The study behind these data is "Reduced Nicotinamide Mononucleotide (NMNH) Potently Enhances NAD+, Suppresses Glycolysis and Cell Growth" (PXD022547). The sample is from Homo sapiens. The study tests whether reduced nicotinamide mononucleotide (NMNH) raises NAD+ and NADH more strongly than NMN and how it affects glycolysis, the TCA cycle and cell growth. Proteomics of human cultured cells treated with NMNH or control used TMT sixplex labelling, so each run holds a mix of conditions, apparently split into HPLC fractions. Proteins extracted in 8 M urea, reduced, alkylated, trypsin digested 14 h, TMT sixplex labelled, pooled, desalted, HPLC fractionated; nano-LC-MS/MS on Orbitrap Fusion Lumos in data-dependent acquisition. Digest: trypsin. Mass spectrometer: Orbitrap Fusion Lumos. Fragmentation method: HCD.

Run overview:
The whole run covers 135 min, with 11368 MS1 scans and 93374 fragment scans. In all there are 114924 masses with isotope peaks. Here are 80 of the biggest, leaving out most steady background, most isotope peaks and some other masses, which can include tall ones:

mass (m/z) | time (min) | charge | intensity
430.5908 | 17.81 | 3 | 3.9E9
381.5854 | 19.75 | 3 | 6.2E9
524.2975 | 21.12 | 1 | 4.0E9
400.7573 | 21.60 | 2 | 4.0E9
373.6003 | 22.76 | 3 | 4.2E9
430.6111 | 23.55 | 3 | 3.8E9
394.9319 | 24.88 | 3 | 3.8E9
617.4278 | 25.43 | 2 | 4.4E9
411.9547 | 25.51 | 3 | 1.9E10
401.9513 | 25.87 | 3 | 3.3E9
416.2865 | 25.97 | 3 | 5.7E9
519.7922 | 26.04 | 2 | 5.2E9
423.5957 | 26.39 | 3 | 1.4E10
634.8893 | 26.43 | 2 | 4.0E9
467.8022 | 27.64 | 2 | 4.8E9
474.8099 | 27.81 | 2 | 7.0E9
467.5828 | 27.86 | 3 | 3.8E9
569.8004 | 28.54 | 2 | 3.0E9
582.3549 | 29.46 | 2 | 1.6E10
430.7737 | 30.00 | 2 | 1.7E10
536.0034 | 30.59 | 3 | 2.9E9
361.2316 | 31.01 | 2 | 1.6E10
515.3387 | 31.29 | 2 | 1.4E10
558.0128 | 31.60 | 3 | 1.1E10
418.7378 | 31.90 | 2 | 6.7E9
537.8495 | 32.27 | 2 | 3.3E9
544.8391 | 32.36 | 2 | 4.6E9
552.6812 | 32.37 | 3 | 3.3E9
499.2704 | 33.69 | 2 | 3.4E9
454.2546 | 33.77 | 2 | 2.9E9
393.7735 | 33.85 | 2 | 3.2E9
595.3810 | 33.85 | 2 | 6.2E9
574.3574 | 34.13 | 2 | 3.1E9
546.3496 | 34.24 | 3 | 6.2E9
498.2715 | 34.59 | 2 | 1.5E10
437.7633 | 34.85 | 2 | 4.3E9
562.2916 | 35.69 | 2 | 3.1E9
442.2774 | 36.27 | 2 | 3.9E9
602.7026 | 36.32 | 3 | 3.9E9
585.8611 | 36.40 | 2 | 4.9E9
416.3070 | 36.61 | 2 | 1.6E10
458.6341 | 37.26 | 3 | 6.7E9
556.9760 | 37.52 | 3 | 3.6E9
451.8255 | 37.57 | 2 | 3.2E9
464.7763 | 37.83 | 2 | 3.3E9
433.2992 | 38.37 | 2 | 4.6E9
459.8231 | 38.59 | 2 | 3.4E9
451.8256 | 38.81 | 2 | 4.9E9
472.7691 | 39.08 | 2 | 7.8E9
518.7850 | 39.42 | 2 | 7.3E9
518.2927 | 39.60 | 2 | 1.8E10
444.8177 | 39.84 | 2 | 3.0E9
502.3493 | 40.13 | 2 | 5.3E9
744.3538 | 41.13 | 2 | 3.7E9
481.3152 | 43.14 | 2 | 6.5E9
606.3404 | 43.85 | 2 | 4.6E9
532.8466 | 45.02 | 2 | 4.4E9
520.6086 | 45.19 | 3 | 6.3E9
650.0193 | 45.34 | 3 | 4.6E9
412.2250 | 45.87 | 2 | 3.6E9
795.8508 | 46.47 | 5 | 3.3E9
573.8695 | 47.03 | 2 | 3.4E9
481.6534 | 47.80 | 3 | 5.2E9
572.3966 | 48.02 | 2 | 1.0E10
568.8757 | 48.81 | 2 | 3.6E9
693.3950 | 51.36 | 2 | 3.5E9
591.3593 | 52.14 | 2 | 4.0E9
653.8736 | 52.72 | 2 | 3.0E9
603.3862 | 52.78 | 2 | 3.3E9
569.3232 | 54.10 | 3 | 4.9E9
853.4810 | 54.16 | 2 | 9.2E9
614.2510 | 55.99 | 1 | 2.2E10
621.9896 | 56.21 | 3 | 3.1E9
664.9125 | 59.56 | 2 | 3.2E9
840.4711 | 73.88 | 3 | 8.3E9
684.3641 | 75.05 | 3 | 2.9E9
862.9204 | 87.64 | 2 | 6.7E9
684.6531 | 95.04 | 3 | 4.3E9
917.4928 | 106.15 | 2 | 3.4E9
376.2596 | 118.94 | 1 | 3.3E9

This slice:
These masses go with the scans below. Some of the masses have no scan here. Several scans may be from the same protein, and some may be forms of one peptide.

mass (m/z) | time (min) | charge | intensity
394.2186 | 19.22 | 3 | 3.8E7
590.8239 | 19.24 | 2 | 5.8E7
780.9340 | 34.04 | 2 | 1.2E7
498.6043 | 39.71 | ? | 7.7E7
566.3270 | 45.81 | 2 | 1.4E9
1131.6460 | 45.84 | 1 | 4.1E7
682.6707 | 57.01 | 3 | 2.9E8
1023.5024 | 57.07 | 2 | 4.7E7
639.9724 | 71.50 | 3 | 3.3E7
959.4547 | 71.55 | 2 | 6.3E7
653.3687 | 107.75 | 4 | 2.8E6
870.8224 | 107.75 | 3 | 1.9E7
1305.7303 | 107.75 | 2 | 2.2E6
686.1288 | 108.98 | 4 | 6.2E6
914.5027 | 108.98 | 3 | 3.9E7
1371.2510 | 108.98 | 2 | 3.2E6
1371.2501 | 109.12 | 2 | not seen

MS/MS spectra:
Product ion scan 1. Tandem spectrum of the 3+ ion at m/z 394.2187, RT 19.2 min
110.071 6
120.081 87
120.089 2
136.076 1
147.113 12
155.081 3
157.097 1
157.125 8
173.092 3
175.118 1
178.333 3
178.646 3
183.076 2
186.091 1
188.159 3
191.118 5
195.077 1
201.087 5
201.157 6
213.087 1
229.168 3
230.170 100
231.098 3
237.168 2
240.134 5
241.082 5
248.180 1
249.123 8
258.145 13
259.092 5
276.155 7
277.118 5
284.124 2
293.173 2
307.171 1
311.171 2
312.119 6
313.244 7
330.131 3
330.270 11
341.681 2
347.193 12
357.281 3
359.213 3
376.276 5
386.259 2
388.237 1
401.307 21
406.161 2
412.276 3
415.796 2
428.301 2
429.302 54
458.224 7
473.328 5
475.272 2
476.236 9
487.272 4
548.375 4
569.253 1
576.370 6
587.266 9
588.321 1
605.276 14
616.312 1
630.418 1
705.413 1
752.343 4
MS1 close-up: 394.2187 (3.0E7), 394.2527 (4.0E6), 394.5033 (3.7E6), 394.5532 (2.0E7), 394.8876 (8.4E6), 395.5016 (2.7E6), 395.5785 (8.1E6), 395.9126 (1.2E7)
Sequence: (+42.01)-TDAAVSFAK(+229.16) (0.90)
From: ADP/ATP translocase 2 (SLC25A5, P05141)
Matched peaks: {"immonium F": 120.08, "whole tag": 230.17, "a2": 231.10, "internal AVS-H2O": 240.13, "b2-H2O": 241.08, "internal AVS": 258.15, "b2": 259.09, "b3-H2O": 312.12, "b3": 330.13, "y1": 376.28, "y2-H2O": 429.30, "b6-H2O": 569.25, "y3-H2O": 576.37, "b6": 587.27}

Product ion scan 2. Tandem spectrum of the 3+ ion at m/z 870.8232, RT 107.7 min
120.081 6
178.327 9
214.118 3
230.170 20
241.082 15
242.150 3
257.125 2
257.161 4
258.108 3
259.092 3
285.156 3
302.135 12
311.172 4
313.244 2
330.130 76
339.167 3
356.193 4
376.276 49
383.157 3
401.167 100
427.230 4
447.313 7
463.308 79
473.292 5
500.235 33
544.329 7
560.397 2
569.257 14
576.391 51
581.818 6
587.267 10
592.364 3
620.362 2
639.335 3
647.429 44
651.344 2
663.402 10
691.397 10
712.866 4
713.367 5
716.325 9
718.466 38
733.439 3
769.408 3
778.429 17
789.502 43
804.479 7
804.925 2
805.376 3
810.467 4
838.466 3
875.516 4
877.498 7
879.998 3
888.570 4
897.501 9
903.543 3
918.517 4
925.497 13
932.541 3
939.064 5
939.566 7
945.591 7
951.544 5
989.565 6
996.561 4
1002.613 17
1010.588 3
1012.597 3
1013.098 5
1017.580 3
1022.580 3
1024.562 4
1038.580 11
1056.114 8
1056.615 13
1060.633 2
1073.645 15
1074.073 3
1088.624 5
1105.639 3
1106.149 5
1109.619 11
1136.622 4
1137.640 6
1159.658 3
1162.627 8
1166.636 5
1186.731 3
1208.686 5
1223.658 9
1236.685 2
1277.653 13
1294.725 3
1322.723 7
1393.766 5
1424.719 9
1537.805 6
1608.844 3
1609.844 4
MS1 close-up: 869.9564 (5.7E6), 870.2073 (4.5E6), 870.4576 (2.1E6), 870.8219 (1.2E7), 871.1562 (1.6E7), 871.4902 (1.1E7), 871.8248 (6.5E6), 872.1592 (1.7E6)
Compared with scan 1, this peptide measures about 1429.81 Da heavier. Recurring here: that scan's b2, b3, b6 and y1.
Sequence: (+42.01)-TDAAVSFAK(+229.16)DFLAGGVAAAISK(+229.16) (0.99)
From: ADP/ATP translocase 2 (SLC25A5, P05141)
Matched peaks: {"immonium F": 120.08, "internal GGV": 214.12, "whole tag": 230.17, "b2-H2O": 241.08, "internal AAV": 242.15, "internal DAA": 258.11, "b2": 259.09, "internal AGGV": 285.16, "a3": 302.14, "b3": 330.13, "y1": 376.28, "b4-H2O": 383.16, "b4": 401.17, "y2": 463.31, "internal K(+229.16)D": 473.29, "b5": 500.24, "internal AK(+229.16)D": 544.33, "b6-H2O": 569.26, "y3": 576.39, "b9^2+": 581.82, "b6": 587.27, "internal K(+229.16)DF": 620.36, "b10^2+": 639.34, "y4": 647.43, "internal SFAK(+229.16)": 663.40, "internal FAK(+229.16)D": 691.40, "b11^2+": 712.87, "b11^2+ iso1": 713.37, "b7-H2O": 716.33, "y5": 718.47, "internal K(+229.16)DFL": 733.44, "b12^2+": 769.41, "y6": 789.50, "b13^2+": 804.93, "b8": 805.38, "y7": 888.57, "y14^2+": 903.54, "y15^2+": 939.06, "y15^2+ iso1": 939.57, "y8": 945.59, "y9": 1002.61, "y16^2+": 1012.60, "y16^2+ iso1": 1013.10, "y17^2+": 1056.11, "y10-NH3": 1056.62, "y10": 1073.65, "y18^2+": 1105.64, "y18^2+ iso1": 1106.15, "b9": 1162.63, "y11": 1186.73, "b10": 1277.65, "b11": 1424.72, "b12": 1537.81, "b13": 1608.84, "b13 iso1": 1609.84}

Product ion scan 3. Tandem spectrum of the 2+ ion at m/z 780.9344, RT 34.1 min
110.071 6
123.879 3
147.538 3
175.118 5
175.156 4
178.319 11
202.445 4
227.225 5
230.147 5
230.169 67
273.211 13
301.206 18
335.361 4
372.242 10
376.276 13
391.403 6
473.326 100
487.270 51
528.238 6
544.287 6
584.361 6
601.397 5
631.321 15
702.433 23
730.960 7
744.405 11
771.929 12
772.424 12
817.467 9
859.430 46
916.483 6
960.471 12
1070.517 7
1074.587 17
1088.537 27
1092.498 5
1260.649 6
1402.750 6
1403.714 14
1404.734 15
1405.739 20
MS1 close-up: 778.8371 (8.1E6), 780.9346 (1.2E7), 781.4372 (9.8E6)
Sequence: (+229.16)-AADGSLDTQPK(+229.16) (0.99)
From: Transcription factor E2-alpha (TCF3, P15923)
Matched peaks: {"whole tag": 230.17, "a1": 273.21, "b1": 301.21, "b2": 372.24, "y1": 376.28, "y2": 473.33, "b3": 487.27, "b4": 544.29, "y3-NH3": 584.36, "b5": 631.32, "y4": 702.43, "b6": 744.41, "precursor-H2O^2+": 771.93, "precursor-NH3^2+": 772.42, "y5": 817.47, "b7": 859.43, "b8": 960.47, "b9-H2O": 1070.52, "y8": 1074.59, "b9": 1088.54, "y10": 1260.65}

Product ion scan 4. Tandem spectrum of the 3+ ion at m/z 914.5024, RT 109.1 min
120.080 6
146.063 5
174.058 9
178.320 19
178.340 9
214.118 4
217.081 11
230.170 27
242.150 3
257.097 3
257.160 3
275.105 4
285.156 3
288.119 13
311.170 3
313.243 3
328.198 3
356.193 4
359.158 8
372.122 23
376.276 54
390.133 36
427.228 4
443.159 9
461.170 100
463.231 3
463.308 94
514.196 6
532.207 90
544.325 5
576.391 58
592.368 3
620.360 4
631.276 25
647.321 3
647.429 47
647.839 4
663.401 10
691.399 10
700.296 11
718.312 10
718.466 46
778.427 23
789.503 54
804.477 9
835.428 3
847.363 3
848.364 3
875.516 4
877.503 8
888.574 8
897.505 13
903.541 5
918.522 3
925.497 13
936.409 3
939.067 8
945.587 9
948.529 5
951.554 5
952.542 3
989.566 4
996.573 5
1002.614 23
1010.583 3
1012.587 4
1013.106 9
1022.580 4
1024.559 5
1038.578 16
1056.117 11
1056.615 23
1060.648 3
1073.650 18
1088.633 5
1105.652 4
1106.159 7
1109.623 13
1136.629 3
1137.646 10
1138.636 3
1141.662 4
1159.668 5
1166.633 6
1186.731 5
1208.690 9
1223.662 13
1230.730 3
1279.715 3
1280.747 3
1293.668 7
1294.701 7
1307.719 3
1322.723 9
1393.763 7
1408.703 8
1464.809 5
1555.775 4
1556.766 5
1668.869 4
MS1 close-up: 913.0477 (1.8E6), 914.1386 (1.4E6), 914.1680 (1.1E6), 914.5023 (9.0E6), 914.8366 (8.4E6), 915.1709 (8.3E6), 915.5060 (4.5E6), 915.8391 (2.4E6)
Compared with scan 2, this peptide measures about 131.04 Da heavier. Shared peaks include scan 2's y8, y9, y10, y11, y14^2+, y15^2+, y17^2+ and y18^2+. Shifted by that mass: that scan's b2 to 390.13 (b3 here), b3 to 461.17 (b4 here), b4 to 532.21 (b5 here), b5 to 631.28 (b6 here), b6 to 718.31 (b7 here).
Sequence: (+42.01)-MTDAAVSFAK(+229.16)DFLAGGVAAAISK(+229.16) (0.99)
From: ADP/ATP translocase 2 (SLC25A5, P05141)
Matched peaks: {"immonium F": 120.08, "a1": 146.06, "b1": 174.06, "internal GGV": 214.12, "internal TD": 217.08, "whole tag": 230.17, "internal AAV": 242.15, "b2-H2O": 257.10, "b2": 275.11, "internal AGGV": 285.16, "internal TDA": 288.12, "internal TDAA": 359.16, "b3-H2O": 372.12, "y1": 376.28, "b3": 390.13, "b4-H2O": 443.16, "b4": 461.17, "y2": 463.31, "b5-H2O": 514.20, "b5": 532.21, "y3": 576.39, "internal K(+229.16)DF": 620.36, "b6": 631.28, "y4": 647.43, "internal SFAK(+229.16)": 663.40, "internal FAK(+229.16)D": 691.40, "b7-H2O": 700.30, "b7": 718.31, "y5": 718.47, "y6": 789.50, "b8-H2O": 847.36, "y7": 888.57, "y14^2+": 903.54, "b9": 936.41, "y15^2+": 939.07, "y8": 945.59, "y9": 1002.61, "y17^2+": 1056.12, "y17^2+ iso1": 1056.62, "y10": 1073.65, "y18^2+": 1105.65, "y18^2+ iso1": 1106.16, "y11": 1186.73, "b10": 1293.67, "b11": 1408.70, "b12": 1555.78, "b12 iso1": 1556.77}

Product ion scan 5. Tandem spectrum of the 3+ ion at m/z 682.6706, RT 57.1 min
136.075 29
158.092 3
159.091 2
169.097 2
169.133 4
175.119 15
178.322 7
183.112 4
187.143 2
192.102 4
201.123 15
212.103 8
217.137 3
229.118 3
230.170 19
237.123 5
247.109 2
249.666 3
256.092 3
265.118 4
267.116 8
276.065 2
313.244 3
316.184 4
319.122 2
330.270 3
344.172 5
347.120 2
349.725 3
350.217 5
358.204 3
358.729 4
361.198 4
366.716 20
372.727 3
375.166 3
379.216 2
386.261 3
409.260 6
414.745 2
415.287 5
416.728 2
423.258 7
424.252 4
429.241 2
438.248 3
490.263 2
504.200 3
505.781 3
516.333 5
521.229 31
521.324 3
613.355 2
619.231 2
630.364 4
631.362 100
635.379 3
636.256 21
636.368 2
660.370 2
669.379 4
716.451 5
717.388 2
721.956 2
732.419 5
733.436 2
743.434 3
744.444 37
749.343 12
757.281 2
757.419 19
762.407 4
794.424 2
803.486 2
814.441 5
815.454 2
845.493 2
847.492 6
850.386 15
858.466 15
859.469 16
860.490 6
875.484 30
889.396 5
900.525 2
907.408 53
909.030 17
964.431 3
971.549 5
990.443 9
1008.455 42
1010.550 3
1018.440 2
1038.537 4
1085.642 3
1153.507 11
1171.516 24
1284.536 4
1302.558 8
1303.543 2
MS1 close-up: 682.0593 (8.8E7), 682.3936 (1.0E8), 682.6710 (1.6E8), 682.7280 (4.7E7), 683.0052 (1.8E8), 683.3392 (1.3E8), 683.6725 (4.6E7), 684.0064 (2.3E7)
Sequence: K(+229.16)GTDIMYTGTLDC(+57.02)WR (0.95)
From: ADP/ATP translocase 2 (SLC25A5, P05141)
Matched peaks: {"immonium Y": 136.08, "y1-NH3": 158.09, "immonium W": 159.09, "y1": 175.12, "internal DI-CO": 201.12, "internal DI": 229.12, "whole tag": 230.17, "internal YT-CO": 237.12, "internal YT-H2O": 247.11, "b3-H2O^2+": 249.67, "internal YT": 265.12, "internal DC(+57.02)": 276.07, "b4^2+": 316.18, "a1": 330.27, "y2-NH3": 344.17, "y2": 361.20, "b5^2+": 372.73, "b2": 415.29, "b6-H2O^2+": 429.24, "b6^2+": 438.25, "y3-NH3": 504.20, "b3": 516.33, "y3": 521.23, "b4-H2O": 613.36, "y4-NH3": 619.23, "b4": 631.36, "y4": 636.26, "a5": 716.45, "b5": 744.44, "y5": 749.34, "a6": 847.49, "y6": 850.39, "b6-NH3": 858.47, "b6-NH3 iso1": 859.47, "b6": 875.48, "y7-H2O": 889.40, "y7": 907.41, "y8-H2O": 990.44, "y8": 1008.46, "y9-H2O": 1153.51, "y9": 1171.52, "y10": 1302.56}

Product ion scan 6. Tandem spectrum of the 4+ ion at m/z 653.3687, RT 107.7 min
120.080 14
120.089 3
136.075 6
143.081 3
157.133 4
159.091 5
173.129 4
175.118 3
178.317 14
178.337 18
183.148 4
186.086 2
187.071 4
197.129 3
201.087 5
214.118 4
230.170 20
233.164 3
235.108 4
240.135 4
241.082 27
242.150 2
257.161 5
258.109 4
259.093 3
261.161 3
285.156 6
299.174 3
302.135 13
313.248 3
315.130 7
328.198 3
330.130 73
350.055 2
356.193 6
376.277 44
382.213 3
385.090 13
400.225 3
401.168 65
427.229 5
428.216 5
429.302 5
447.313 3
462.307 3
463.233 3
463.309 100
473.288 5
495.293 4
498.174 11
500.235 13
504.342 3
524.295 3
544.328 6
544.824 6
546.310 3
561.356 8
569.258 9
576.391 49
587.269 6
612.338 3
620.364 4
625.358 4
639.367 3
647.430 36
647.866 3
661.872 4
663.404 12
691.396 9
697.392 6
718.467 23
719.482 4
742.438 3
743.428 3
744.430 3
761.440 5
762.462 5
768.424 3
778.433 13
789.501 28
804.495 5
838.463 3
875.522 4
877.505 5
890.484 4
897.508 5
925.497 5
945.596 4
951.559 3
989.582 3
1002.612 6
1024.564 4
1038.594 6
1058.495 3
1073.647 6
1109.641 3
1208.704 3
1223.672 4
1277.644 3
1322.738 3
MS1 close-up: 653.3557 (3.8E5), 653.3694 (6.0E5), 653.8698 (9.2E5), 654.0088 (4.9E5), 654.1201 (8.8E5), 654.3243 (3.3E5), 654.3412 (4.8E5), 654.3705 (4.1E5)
The same neutral mass as scan 2, at another charge and at about the same time. Shared peaks include scan 2's y2, y3, y4, y5, y6, y8, y9 and y10.
Sequence: (+42.01)-TDAAVSFAK(+229.16)DFLAGGVAAAISK(+229.16) (0.99)
From: ADP/ATP translocase 2 (SLC25A5, P05141)
Matched peaks: {"immonium F": 120.08, "internal AA": 143.08, "internal AGG": 186.09, "internal DA": 187.07, "internal GGV": 214.12, "whole tag": 230.17, "internal FL-CO": 233.16, "internal SF": 235.11, "b2-H2O": 241.08, "internal AAV": 242.15, "internal DAA": 258.11, "b2": 259.09, "internal FL": 261.16, "internal AGGV": 285.16, "internal LAGG": 299.17, "a3": 302.14, "b3": 330.13, "y1": 376.28, "b4": 401.17, "internal AK(+229.16)": 429.30, "y2": 463.31, "b5": 500.24, "internal AK(+229.16)D": 544.33, "b6-H2O": 569.26, "y3": 576.39, "b6": 587.27, "internal K(+229.16)DF": 620.36, "y4": 647.43, "internal SFAK(+229.16)": 663.40, "internal FAK(+229.16)D": 691.40, "y5": 718.47, "y6": 789.50, "y8": 945.60, "y9": 1002.61, "y10": 1073.65}

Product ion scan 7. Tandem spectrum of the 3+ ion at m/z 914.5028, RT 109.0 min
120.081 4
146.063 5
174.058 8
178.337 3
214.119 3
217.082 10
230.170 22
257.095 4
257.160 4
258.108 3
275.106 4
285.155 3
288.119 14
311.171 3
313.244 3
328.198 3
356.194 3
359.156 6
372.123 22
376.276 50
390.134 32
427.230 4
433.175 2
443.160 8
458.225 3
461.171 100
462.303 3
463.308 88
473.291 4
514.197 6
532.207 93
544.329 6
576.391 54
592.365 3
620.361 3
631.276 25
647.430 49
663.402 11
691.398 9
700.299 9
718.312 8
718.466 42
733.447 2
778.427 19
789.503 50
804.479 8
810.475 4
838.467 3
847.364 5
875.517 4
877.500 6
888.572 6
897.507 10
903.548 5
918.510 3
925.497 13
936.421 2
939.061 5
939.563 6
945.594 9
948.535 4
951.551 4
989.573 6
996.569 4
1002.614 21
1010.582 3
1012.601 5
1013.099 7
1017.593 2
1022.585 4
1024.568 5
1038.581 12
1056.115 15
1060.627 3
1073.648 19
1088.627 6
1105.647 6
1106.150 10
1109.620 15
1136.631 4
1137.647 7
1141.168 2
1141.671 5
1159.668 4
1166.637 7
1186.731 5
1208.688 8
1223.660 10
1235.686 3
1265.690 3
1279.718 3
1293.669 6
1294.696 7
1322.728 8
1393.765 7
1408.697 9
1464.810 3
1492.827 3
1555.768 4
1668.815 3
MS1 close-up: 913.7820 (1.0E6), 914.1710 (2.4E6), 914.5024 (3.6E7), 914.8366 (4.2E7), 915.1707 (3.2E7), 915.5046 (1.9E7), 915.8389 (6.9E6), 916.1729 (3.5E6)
Same precursor as scan 4 and at about the same time. Shared peaks include scan 4's y8, y9, y10, y11, y14^2+, y15^2+, y17^2+ and y18^2+.
Sequence: (+42.01)-MTDAAVSFAK(+229.16)DFLAGGVAAAISK(+229.16) (0.99)
From: ADP/ATP translocase 2 (SLC25A5, P05141)
Matched peaks: {"immonium F": 120.08, "a1": 146.06, "b1": 174.06, "internal GGV": 214.12, "internal TD": 217.08, "whole tag": 230.17, "b2-H2O": 257.10, "internal DAA": 258.11, "b2": 275.11, "internal AGGV": 285.16, "internal TDA": 288.12, "internal TDAA": 359.16, "b3-H2O": 372.12, "y1": 376.28, "b3": 390.13, "a4": 433.18, "b4-H2O": 443.16, "b4": 461.17, "y2": 463.31, "internal K(+229.16)D": 473.29, "b5-H2O": 514.20, "b5": 532.21, "internal AK(+229.16)D": 544.33, "y3": 576.39, "internal K(+229.16)DF": 620.36, "b6": 631.28, "y4": 647.43, "internal SFAK(+229.16)": 663.40, "internal FAK(+229.16)D": 691.40, "b7-H2O": 700.30, "b7": 718.31, "y5": 718.47, "internal K(+229.16)DFL": 733.45, "y6": 789.50, "b8-H2O": 847.36, "y7": 888.57, "y14^2+": 903.55, "b9": 936.42, "y15^2+": 939.06, "y15^2+ iso1": 939.56, "y8": 945.59, "y9": 1002.61, "y16^2+": 1012.60, "y16^2+ iso1": 1013.10, "y17^2+": 1056.12, "y10": 1073.65, "y18^2+": 1105.65, "y18^2+ iso1": 1106.15, "y19^2+": 1141.17, "y19^2+ iso1": 1141.67, "y11": 1186.73, "b10": 1293.67, "b11": 1408.70, "b12": 1555.77}

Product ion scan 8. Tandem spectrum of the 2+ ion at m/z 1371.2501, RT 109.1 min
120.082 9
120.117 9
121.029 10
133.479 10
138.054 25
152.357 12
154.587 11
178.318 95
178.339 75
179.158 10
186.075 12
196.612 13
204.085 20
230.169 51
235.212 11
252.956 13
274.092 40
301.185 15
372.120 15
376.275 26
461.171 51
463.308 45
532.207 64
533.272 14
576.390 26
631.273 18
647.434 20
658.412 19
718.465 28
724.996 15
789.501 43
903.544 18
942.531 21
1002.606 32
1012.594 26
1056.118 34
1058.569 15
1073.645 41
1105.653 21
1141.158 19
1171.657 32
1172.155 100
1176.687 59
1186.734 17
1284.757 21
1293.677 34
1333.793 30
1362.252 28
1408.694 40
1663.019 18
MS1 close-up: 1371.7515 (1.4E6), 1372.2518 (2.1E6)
Same neutral mass as scan 4, at another charge and at about the same time. The peaks in common include that scan's y5, y6, y9, y10, y11, y14^2+, y17^2+ and y18^2+.
Sequence: (+42.01)-MTDAAVSFAK(+229.16)DFLAGGVAAAISK(+229.16) (0.99)
From: ADP/ATP translocase 2 (SLC25A5, P05141)
Matched peaks: {"immonium F": 120.08, "whole tag": 230.17, "b3-H2O": 372.12, "y1": 376.28, "b4": 461.17, "y2": 463.31, "b5": 532.21, "y3": 576.39, "b6": 631.27, "y4": 647.43, "y5": 718.47, "y6": 789.50, "y14^2+": 903.54, "y9": 1002.61, "y16^2+": 1012.59, "y17^2+": 1056.12, "y10": 1073.65, "y18^2+": 1105.65, "y19^2+": 1141.16, "y20^2+": 1176.69, "y11": 1186.73, "b10": 1293.68, "y12": 1333.79, "precursor-H2O^2+": 1362.25, "b11": 1408.69}

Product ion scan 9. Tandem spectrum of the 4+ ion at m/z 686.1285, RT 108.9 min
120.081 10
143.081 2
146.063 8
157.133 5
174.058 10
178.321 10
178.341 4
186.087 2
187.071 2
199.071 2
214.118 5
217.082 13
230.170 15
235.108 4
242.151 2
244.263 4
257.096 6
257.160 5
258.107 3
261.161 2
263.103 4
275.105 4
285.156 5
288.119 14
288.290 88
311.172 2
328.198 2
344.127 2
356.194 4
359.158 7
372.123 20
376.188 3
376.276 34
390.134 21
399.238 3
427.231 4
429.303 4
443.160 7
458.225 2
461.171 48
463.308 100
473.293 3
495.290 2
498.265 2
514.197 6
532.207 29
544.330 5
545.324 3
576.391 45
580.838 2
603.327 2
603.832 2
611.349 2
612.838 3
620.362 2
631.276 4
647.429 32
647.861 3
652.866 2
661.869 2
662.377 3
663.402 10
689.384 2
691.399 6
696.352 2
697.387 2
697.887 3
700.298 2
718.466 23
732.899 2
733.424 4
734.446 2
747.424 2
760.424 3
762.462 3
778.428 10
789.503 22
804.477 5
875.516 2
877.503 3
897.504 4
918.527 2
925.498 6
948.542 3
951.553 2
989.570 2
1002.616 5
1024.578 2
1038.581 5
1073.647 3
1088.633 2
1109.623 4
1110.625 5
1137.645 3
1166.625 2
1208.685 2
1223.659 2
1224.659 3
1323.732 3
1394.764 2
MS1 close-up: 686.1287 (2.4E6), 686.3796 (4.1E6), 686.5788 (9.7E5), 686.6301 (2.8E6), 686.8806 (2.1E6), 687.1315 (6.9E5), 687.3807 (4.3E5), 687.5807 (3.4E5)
The same neutral mass as scan 4, at another charge and at about the same time. The peaks in common include that scan's y1, y2, y3, y4, y5, y6, y9 and y10.
Sequence: (+42.01)-MTDAAVSFAK(+229.16)DFLAGGVAAAISK(+229.16) (0.99)
From: ADP/ATP translocase 2 (SLC25A5, P05141)
Matched peaks: {"immonium F": 120.08, "internal AA": 143.08, "a1": 146.06, "b1": 174.06, "internal AGG": 186.09, "internal DA": 187.07, "internal TD-H2O": 199.07, "internal GGV": 214.12, "internal TD": 217.08, "whole tag": 230.17, "internal SF": 235.11, "internal AAV": 242.15, "b2-H2O": 257.10, "internal DAA": 258.11, "internal FL": 261.16, "internal DF": 263.10, "b2": 275.11, "internal AGGV": 285.16, "internal TDA": 288.12, "internal TDAA": 359.16, "b3-H2O": 372.12, "internal DFL": 376.19, "y1": 376.28, "b3": 390.13, "internal AK(+229.16)": 429.30, "b4-H2O": 443.16, "b4": 461.17, "y2": 463.31, "internal K(+229.16)D": 473.29, "b5-H2O": 514.20, "b5": 532.21, "internal AK(+229.16)D": 544.33, "y3": 576.39, "internal K(+229.16)DF": 620.36, "b6": 631.28, "y4": 647.43, "internal SFAK(+229.16)": 663.40, "internal FAK(+229.16)D": 691.40, "b7-H2O": 700.30, "y5": 718.47, "y6": 789.50, "y9": 1002.62, "y10": 1073.65}

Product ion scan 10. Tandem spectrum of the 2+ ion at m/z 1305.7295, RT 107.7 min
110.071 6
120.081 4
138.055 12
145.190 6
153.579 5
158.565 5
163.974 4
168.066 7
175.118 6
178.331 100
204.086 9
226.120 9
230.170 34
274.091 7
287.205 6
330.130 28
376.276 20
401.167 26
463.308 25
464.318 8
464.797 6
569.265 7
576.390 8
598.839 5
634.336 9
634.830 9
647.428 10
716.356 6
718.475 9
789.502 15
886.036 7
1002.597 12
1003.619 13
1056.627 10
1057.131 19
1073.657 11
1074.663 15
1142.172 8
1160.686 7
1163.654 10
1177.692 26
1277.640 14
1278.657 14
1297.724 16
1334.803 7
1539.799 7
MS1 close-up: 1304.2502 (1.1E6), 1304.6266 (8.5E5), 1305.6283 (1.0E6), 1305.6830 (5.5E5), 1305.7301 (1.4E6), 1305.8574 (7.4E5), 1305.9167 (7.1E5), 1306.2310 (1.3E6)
The same neutral mass as scan 6, at another charge and at about the same time. The peaks in common include that scan's b3, b4, y1, y2, y3, y4, y6 and y10.
Sequence: (+42.01)-TDAAVSFAK(+229.16)DFLAGGVAAAISK(+229.16) (0.99)
From: ADP/ATP translocase 2 (SLC25A5, P05141)
Matched peaks: {"immonium F": 120.08, "whole tag": 230.17, "b3": 330.13, "y1": 376.28, "b4": 401.17, "y2": 463.31, "y3": 576.39, "y4": 647.43, "y6": 789.50, "y10-NH3": 1056.63, "y10": 1073.66}

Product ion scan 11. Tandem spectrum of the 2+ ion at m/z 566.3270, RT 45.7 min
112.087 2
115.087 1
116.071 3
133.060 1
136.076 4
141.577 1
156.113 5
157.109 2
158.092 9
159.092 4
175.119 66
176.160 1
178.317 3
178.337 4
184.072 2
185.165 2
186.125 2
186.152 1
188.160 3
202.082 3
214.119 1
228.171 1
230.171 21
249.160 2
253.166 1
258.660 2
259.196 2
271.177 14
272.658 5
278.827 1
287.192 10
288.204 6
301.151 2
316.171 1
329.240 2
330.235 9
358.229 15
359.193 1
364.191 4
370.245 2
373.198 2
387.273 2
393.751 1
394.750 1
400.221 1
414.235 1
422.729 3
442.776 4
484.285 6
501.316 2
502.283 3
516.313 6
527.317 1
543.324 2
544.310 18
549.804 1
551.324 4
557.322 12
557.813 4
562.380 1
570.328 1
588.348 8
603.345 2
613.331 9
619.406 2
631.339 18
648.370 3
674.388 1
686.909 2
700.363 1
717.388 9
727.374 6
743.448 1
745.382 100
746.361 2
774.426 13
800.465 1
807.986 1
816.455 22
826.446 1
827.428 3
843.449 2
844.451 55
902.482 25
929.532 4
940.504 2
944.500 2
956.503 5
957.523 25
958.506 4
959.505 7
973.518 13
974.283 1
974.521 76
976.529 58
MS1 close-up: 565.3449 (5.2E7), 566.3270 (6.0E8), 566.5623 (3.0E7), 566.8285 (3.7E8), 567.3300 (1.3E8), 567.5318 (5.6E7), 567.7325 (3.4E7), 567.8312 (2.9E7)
Sequence: (+229.16)-GAWSNVLR (0.99)
From: ADP/ATP translocase 2 (SLC25A5, P05141) (or a close relative)
Matched peaks: {"immonium R-NH3": 112.09, "y1-H2O": 157.11, "y1-NH3": 158.09, "immonium W": 159.09, "y1": 175.12, "internal SN-H2O": 184.07, "internal NV-CO": 186.13, "internal SN": 202.08, "internal NV": 214.12, "whole tag": 230.17, "a1": 259.20, "y2-NH3": 271.18, "b1": 287.19, "y2": 288.20, "internal SNV": 301.15, "a2": 330.24, "b2": 358.23, "y3-NH3": 370.25, "y3": 387.27, "y7-H2O^2+": 414.24, "y4-NH3": 484.29, "y4": 501.32, "a3": 516.31, "b3": 544.31, "precursor-H2O^2+": 557.32, "precursor-NH3^2+": 557.81, "y5": 588.35, "a4": 603.35, "b4-H2O": 613.33, "b4": 631.34, "a5": 717.39, "b5-H2O": 727.37, "b5": 745.38, "y6": 774.43, "a6": 816.46, "b6-H2O": 826.45, "b6-NH3": 827.43, "b6": 844.45, "b7-NH3": 940.50}

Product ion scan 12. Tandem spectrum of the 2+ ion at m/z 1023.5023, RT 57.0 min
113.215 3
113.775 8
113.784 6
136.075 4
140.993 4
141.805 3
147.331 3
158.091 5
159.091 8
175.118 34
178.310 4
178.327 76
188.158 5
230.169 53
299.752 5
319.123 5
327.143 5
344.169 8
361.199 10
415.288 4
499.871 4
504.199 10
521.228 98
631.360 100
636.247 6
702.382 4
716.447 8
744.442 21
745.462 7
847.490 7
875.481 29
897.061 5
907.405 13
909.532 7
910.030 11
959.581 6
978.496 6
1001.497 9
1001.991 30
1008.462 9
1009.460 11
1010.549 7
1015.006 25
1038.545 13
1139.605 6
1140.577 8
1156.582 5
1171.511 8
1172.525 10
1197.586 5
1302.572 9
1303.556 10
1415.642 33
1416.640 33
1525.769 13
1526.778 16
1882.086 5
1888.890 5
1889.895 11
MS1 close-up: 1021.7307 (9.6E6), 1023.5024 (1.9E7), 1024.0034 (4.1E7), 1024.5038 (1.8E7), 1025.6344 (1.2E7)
Same neutral mass as scan 5, at another charge and at about the same time. Recurring here: scan 5's y1, y2, y3, y4, y7, y8, y9 and y10.
Sequence: K(+229.16)GTDIMYTGTLDC(+57.02)WR (0.50) / (+229.16)-KGTDIMYTGTLDC(+57.02)WR (0.45)
From: ADP/ATP translocase 2 (SLC25A5, P05141)
Matched peaks, taking the likeliest candidate: {"immonium Y": 136.08, "y1-NH3": 158.09, "immonium W": 159.09, "y1": 175.12, "whole tag": 230.17, "y2-NH3": 344.17, "y2": 361.20, "b2": 415.29, "y3-NH3": 504.20, "y3": 521.23, "b4": 631.36, "y4": 636.25, "a5": 716.45, "b5": 744.44, "a6": 847.49, "b6": 875.48, "y7": 907.41, "y8": 1008.46, "a7": 1010.55, "b7": 1038.55, "b8": 1139.61, "y9": 1171.51, "y10": 1302.57, "y11": 1415.64, "y11 iso1": 1416.64, "b12": 1525.77, "b12 iso1": 1526.78}

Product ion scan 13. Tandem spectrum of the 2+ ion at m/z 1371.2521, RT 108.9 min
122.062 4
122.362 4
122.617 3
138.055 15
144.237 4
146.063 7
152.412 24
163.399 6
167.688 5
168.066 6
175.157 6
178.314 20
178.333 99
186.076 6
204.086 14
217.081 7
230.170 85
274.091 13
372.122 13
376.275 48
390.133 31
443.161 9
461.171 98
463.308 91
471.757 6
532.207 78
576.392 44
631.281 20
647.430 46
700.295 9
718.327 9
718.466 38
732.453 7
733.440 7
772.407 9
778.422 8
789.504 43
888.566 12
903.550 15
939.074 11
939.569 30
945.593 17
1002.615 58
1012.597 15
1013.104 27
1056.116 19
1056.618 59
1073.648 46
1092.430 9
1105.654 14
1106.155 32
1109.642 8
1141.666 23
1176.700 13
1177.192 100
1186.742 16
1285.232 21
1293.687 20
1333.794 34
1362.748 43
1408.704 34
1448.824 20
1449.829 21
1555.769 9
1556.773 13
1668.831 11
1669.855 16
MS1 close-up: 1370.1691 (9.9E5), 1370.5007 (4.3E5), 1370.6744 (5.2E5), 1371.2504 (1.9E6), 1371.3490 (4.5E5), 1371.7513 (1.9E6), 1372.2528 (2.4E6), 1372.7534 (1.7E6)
Same neutral mass as scan 7, at another charge and at about the same time. Recurring here: that scan's y9, y10, y11, y14^2+, y15^2+, y16^2+, y17^2+ and y18^2+.
Sequence: (+42.01)-MTDAAVSFAK(+229.16)DFLAGGVAAAISK(+229.16) (0.99)
From: ADP/ATP translocase 2 (SLC25A5, P05141)
Matched peaks: {"a1": 146.06, "internal TD": 217.08, "whole tag": 230.17, "b3-H2O": 372.12, "y1": 376.28, "b3": 390.13, "b4-H2O": 443.16, "b4": 461.17, "y2": 463.31, "b5": 532.21, "y3": 576.39, "b6": 631.28, "y4": 647.43, "b7-H2O": 700.30, "y5": 718.47, "internal K(+229.16)DFL": 733.44, "y6": 789.50, "y7": 888.57, "y14^2+": 903.55, "y15^2+": 939.07, "y8": 945.59, "y9": 1002.62, "y16^2+": 1012.60, "y16^2+ iso1": 1013.10, "y17^2+": 1056.12, "y10-NH3": 1056.62, "y10": 1073.65, "y18^2+": 1105.65, "y18^2+ iso1": 1106.16, "y20^2+": 1176.70, "y11": 1186.74, "y12": 1333.79, "precursor-NH3^2+": 1362.75, "b11": 1408.70, "y13": 1448.82, "y13 iso1": 1449.83, "b12": 1555.77, "b12 iso1": 1556.77}

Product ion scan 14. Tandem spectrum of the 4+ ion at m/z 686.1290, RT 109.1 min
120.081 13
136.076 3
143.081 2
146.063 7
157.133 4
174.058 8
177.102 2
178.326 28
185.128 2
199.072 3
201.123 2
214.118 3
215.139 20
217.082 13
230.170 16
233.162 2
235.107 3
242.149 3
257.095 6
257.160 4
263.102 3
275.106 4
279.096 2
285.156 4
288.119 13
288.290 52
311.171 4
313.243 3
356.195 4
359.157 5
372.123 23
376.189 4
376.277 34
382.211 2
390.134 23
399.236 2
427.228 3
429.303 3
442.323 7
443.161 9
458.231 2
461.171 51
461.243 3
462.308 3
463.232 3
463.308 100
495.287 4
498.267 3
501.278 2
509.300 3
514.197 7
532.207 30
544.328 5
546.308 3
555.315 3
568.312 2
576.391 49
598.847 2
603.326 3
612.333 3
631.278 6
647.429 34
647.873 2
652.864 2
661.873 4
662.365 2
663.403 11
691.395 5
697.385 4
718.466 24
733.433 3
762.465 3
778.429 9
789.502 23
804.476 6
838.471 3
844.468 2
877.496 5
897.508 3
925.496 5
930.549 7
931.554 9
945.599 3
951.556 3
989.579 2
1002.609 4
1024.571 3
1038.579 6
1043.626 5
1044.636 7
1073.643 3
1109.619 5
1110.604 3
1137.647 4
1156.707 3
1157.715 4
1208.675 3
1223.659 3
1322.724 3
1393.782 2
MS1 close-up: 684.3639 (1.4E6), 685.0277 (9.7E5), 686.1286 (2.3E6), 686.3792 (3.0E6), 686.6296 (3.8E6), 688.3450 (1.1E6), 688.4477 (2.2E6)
The same neutral mass as scan 7, at another charge and at about the same time. The peaks in common include scan 7's y2, y3, y4, y5, y6, y8, y9 and y10.
Sequence: (+42.01)-MTDAAVSFAK(+229.16)DFLAGGVAAAISK(+229.16) (0.99)
From: ADP/ATP translocase 2 (SLC25A5, P05141)
Matched peaks: {"immonium F": 120.08, "internal AA": 143.08, "a1": 146.06, "internal LA-CO": 157.13, "b1": 174.06, "internal LA": 185.13, "internal TD-H2O": 199.07, "internal IS": 201.12, "internal GGV": 214.12, "internal TD": 217.08, "whole tag": 230.17, "internal SF": 235.11, "internal AAV": 242.15, "b2-H2O": 257.10, "internal DF": 263.10, "b2": 275.11, "internal AGGV": 285.16, "internal TDA": 288.12, "internal TDAA": 359.16, "b3-H2O": 372.12, "internal DFL": 376.19, "y1": 376.28, "b3": 390.13, "internal AK(+229.16)": 429.30, "b4-H2O": 443.16, "b4": 461.17, "y2": 463.31, "b5-H2O": 514.20, "b5": 532.21, "internal AK(+229.16)D": 544.33, "y3": 576.39, "b6": 631.28, "y4": 647.43, "internal SFAK(+229.16)": 663.40, "internal FAK(+229.16)D": 691.40, "y5": 718.47, "y6": 789.50, "y15-NH3^2+": 930.55, "y8": 945.60, "y9": 1002.61, "y10": 1073.64}

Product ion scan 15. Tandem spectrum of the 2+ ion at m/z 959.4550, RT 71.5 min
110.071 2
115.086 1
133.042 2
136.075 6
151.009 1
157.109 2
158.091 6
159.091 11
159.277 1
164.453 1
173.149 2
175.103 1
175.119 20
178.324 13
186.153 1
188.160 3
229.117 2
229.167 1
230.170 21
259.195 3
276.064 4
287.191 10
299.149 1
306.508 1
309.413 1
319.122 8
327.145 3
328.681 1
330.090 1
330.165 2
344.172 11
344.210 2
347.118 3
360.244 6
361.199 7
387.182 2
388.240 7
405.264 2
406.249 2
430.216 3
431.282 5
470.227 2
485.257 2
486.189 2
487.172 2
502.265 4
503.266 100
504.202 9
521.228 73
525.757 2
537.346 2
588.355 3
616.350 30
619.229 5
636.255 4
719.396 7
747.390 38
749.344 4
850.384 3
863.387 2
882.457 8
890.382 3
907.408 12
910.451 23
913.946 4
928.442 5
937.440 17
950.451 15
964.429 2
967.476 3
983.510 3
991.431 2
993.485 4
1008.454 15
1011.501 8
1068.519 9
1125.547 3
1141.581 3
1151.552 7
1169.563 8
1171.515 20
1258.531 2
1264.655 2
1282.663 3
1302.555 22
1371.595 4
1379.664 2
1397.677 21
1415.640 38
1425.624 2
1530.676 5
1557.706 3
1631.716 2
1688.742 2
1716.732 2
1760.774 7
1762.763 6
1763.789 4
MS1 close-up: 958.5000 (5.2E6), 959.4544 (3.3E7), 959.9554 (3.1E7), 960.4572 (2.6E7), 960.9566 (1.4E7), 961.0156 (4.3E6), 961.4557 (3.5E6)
Against scan 5, the neutral mass is about 128.09 Da lighter. The peaks in common include scan 5's y3, y4, y5, y6, y7, y8, y9 and y10. Moved by the same mass: that scan's b2 to 287.19 (b1 here), b3 to 388.24 (b2 here), b4 to 503.27 (b3 here), b5 to 616.35 (b4 here), b6 to 747.39 (b5 here).
Sequence: (+229.16)-GTDIMYTGTLDC(+57.02)WR (0.99)
From: ADP/ATP translocase 2 (SLC25A5, P05141)
Matched peaks: {"immonium C(cam)": 133.04, "immonium Y": 136.08, "y1-H2O": 157.11, "y1-NH3": 158.09, "immonium W": 159.09, "y1": 175.12, "internal DI": 229.12, "whole tag": 230.17, "a1": 259.20, "internal DC(+57.02)": 276.06, "b1": 287.19, "internal C(+57.02)W-CO": 319.12, "internal TDI": 330.17, "y2-NH3": 344.17, "internal C(+57.02)W": 347.12, "a2": 360.24, "y2": 361.20, "b2": 388.24, "b3-H2O": 485.26, "b3": 503.27, "y3-NH3": 504.20, "y3": 521.23, "a4": 588.36, "b4": 616.35, "y4-NH3": 619.23, "y4": 636.26, "a5": 719.40, "b5": 747.39, "y5": 749.34, "y6": 850.38, "a6": 882.46, "y7-NH3": 890.38, "y7": 907.41, "b6": 910.45, "precursor-H2O^2+": 950.45, "a7": 983.51, "y8-NH3": 991.43, "b7-H2O": 993.49, "y8": 1008.45, "b7": 1011.50, "b8": 1068.52, "a9": 1141.58, "b9-H2O": 1151.55, "b9": 1169.56, "y9": 1171.52, "b10-H2O": 1264.66, "b10": 1282.66, "y10": 1302.56, "b11-H2O": 1379.66, "b11": 1397.68, "y11": 1415.64, "y12": 1530.68, "b12": 1557.71, "y13": 1631.72}

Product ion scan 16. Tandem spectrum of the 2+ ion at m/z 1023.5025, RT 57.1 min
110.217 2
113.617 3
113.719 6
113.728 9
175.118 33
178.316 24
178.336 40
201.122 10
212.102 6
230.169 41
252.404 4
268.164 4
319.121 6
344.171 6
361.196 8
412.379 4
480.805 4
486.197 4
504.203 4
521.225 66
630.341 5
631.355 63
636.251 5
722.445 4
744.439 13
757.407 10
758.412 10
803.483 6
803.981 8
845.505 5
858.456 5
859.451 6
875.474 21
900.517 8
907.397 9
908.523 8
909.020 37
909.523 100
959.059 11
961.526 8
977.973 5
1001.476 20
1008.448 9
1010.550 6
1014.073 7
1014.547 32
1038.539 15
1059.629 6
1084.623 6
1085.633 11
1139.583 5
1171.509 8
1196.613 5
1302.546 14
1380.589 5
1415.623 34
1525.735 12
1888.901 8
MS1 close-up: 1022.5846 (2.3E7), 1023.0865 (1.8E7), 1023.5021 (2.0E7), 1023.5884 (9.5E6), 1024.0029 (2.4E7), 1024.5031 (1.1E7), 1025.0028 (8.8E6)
Same neutral mass as scan 5, in a different charge state and at about the same time. A modification may sit on another residue here, which would move the fragments between the two sites. The peaks in common include scan 5's y1, y2, y3, y4, y7, y8, y9 and y10.
Sequence: (+229.16)-KGTDIMYTGTLDC(+57.02)WR (0.60) / K(+229.16)GTDIMYTGTLDC(+57.02)WR (0.40)
From: ADP/ATP translocase 2 (SLC25A5, P05141)
Matched peaks, taking the likeliest candidate: {"y1": 175.12, "whole tag": 230.17, "y2-NH3": 344.17, "y2": 361.20, "y3-NH3": 504.20, "y3": 521.23, "b4": 631.36, "y4": 636.25, "b5": 744.44, "b6-NH3": 858.46, "b6": 875.47, "y7": 907.40, "y8": 1008.45, "a7": 1010.55, "b7": 1038.54, "b8": 1139.58, "y9": 1171.51, "b9": 1196.61, "y10": 1302.55, "y11": 1415.62}

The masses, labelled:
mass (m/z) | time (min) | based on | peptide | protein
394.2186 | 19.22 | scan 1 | (+42.01)-TDAAVSFAK(+229.16) | SLC25A5
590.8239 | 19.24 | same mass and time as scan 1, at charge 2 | (+42.01)-TDAAVSFAK(+229.16) | SLC25A5
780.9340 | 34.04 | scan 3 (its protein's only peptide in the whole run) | (+229.16)-AADGSLDTQPK(+229.16) | TCF3 (rests on one peptide)
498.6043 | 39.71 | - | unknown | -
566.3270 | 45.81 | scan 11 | (+229.16)-GAWSNVLR | SLC25A5 (or a close relative)
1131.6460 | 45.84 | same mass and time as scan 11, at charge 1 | (+229.16)-GAWSNVLR | SLC25A5 (or a close relative)
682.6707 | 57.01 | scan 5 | K(+229.16)GTDIMYTGTLDC(+57.02)WR | SLC25A5
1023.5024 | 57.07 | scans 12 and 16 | (+229.16)-KGTDIMYTGTLDC(+57.02)WR (site uncertain) | SLC25A5
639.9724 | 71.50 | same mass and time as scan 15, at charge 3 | (+229.16)-GTDIMYTGTLDC(+57.02)WR | SLC25A5
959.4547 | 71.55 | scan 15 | (+229.16)-GTDIMYTGTLDC(+57.02)WR | SLC25A5
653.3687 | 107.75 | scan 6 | (+42.01)-TDAAVSFAK(+229.16)DFLAGGVAAAISK(+229.16) | SLC25A5
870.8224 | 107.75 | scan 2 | (+42.01)-TDAAVSFAK(+229.16)DFLAGGVAAAISK(+229.16) | SLC25A5
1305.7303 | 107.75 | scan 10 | (+42.01)-TDAAVSFAK(+229.16)DFLAGGVAAAISK(+229.16) | SLC25A5
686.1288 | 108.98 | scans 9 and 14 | (+42.01)-MTDAAVSFAK(+229.16)DFLAGGVAAAISK(+229.16) | SLC25A5
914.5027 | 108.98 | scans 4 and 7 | (+42.01)-MTDAAVSFAK(+229.16)DFLAGGVAAAISK(+229.16) | SLC25A5
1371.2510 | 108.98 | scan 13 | (+42.01)-MTDAAVSFAK(+229.16)DFLAGGVAAAISK(+229.16) | SLC25A5
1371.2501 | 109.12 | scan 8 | (+42.01)-MTDAAVSFAK(+229.16)DFLAGGVAAAISK(+229.16) | SLC25A5

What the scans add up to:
- Scans 1, 2, 4, 5, 6, 7, 8, 9, 10, 11, 12, 13, 14, 15 and 16: 6 peptides of ADP/ATP translocase 2 (SLC25A5, P05141). These scans cover residues 1-23, 245-259 and 273-280 of its 298 residues. 1 of the peptides could also come from a close relative.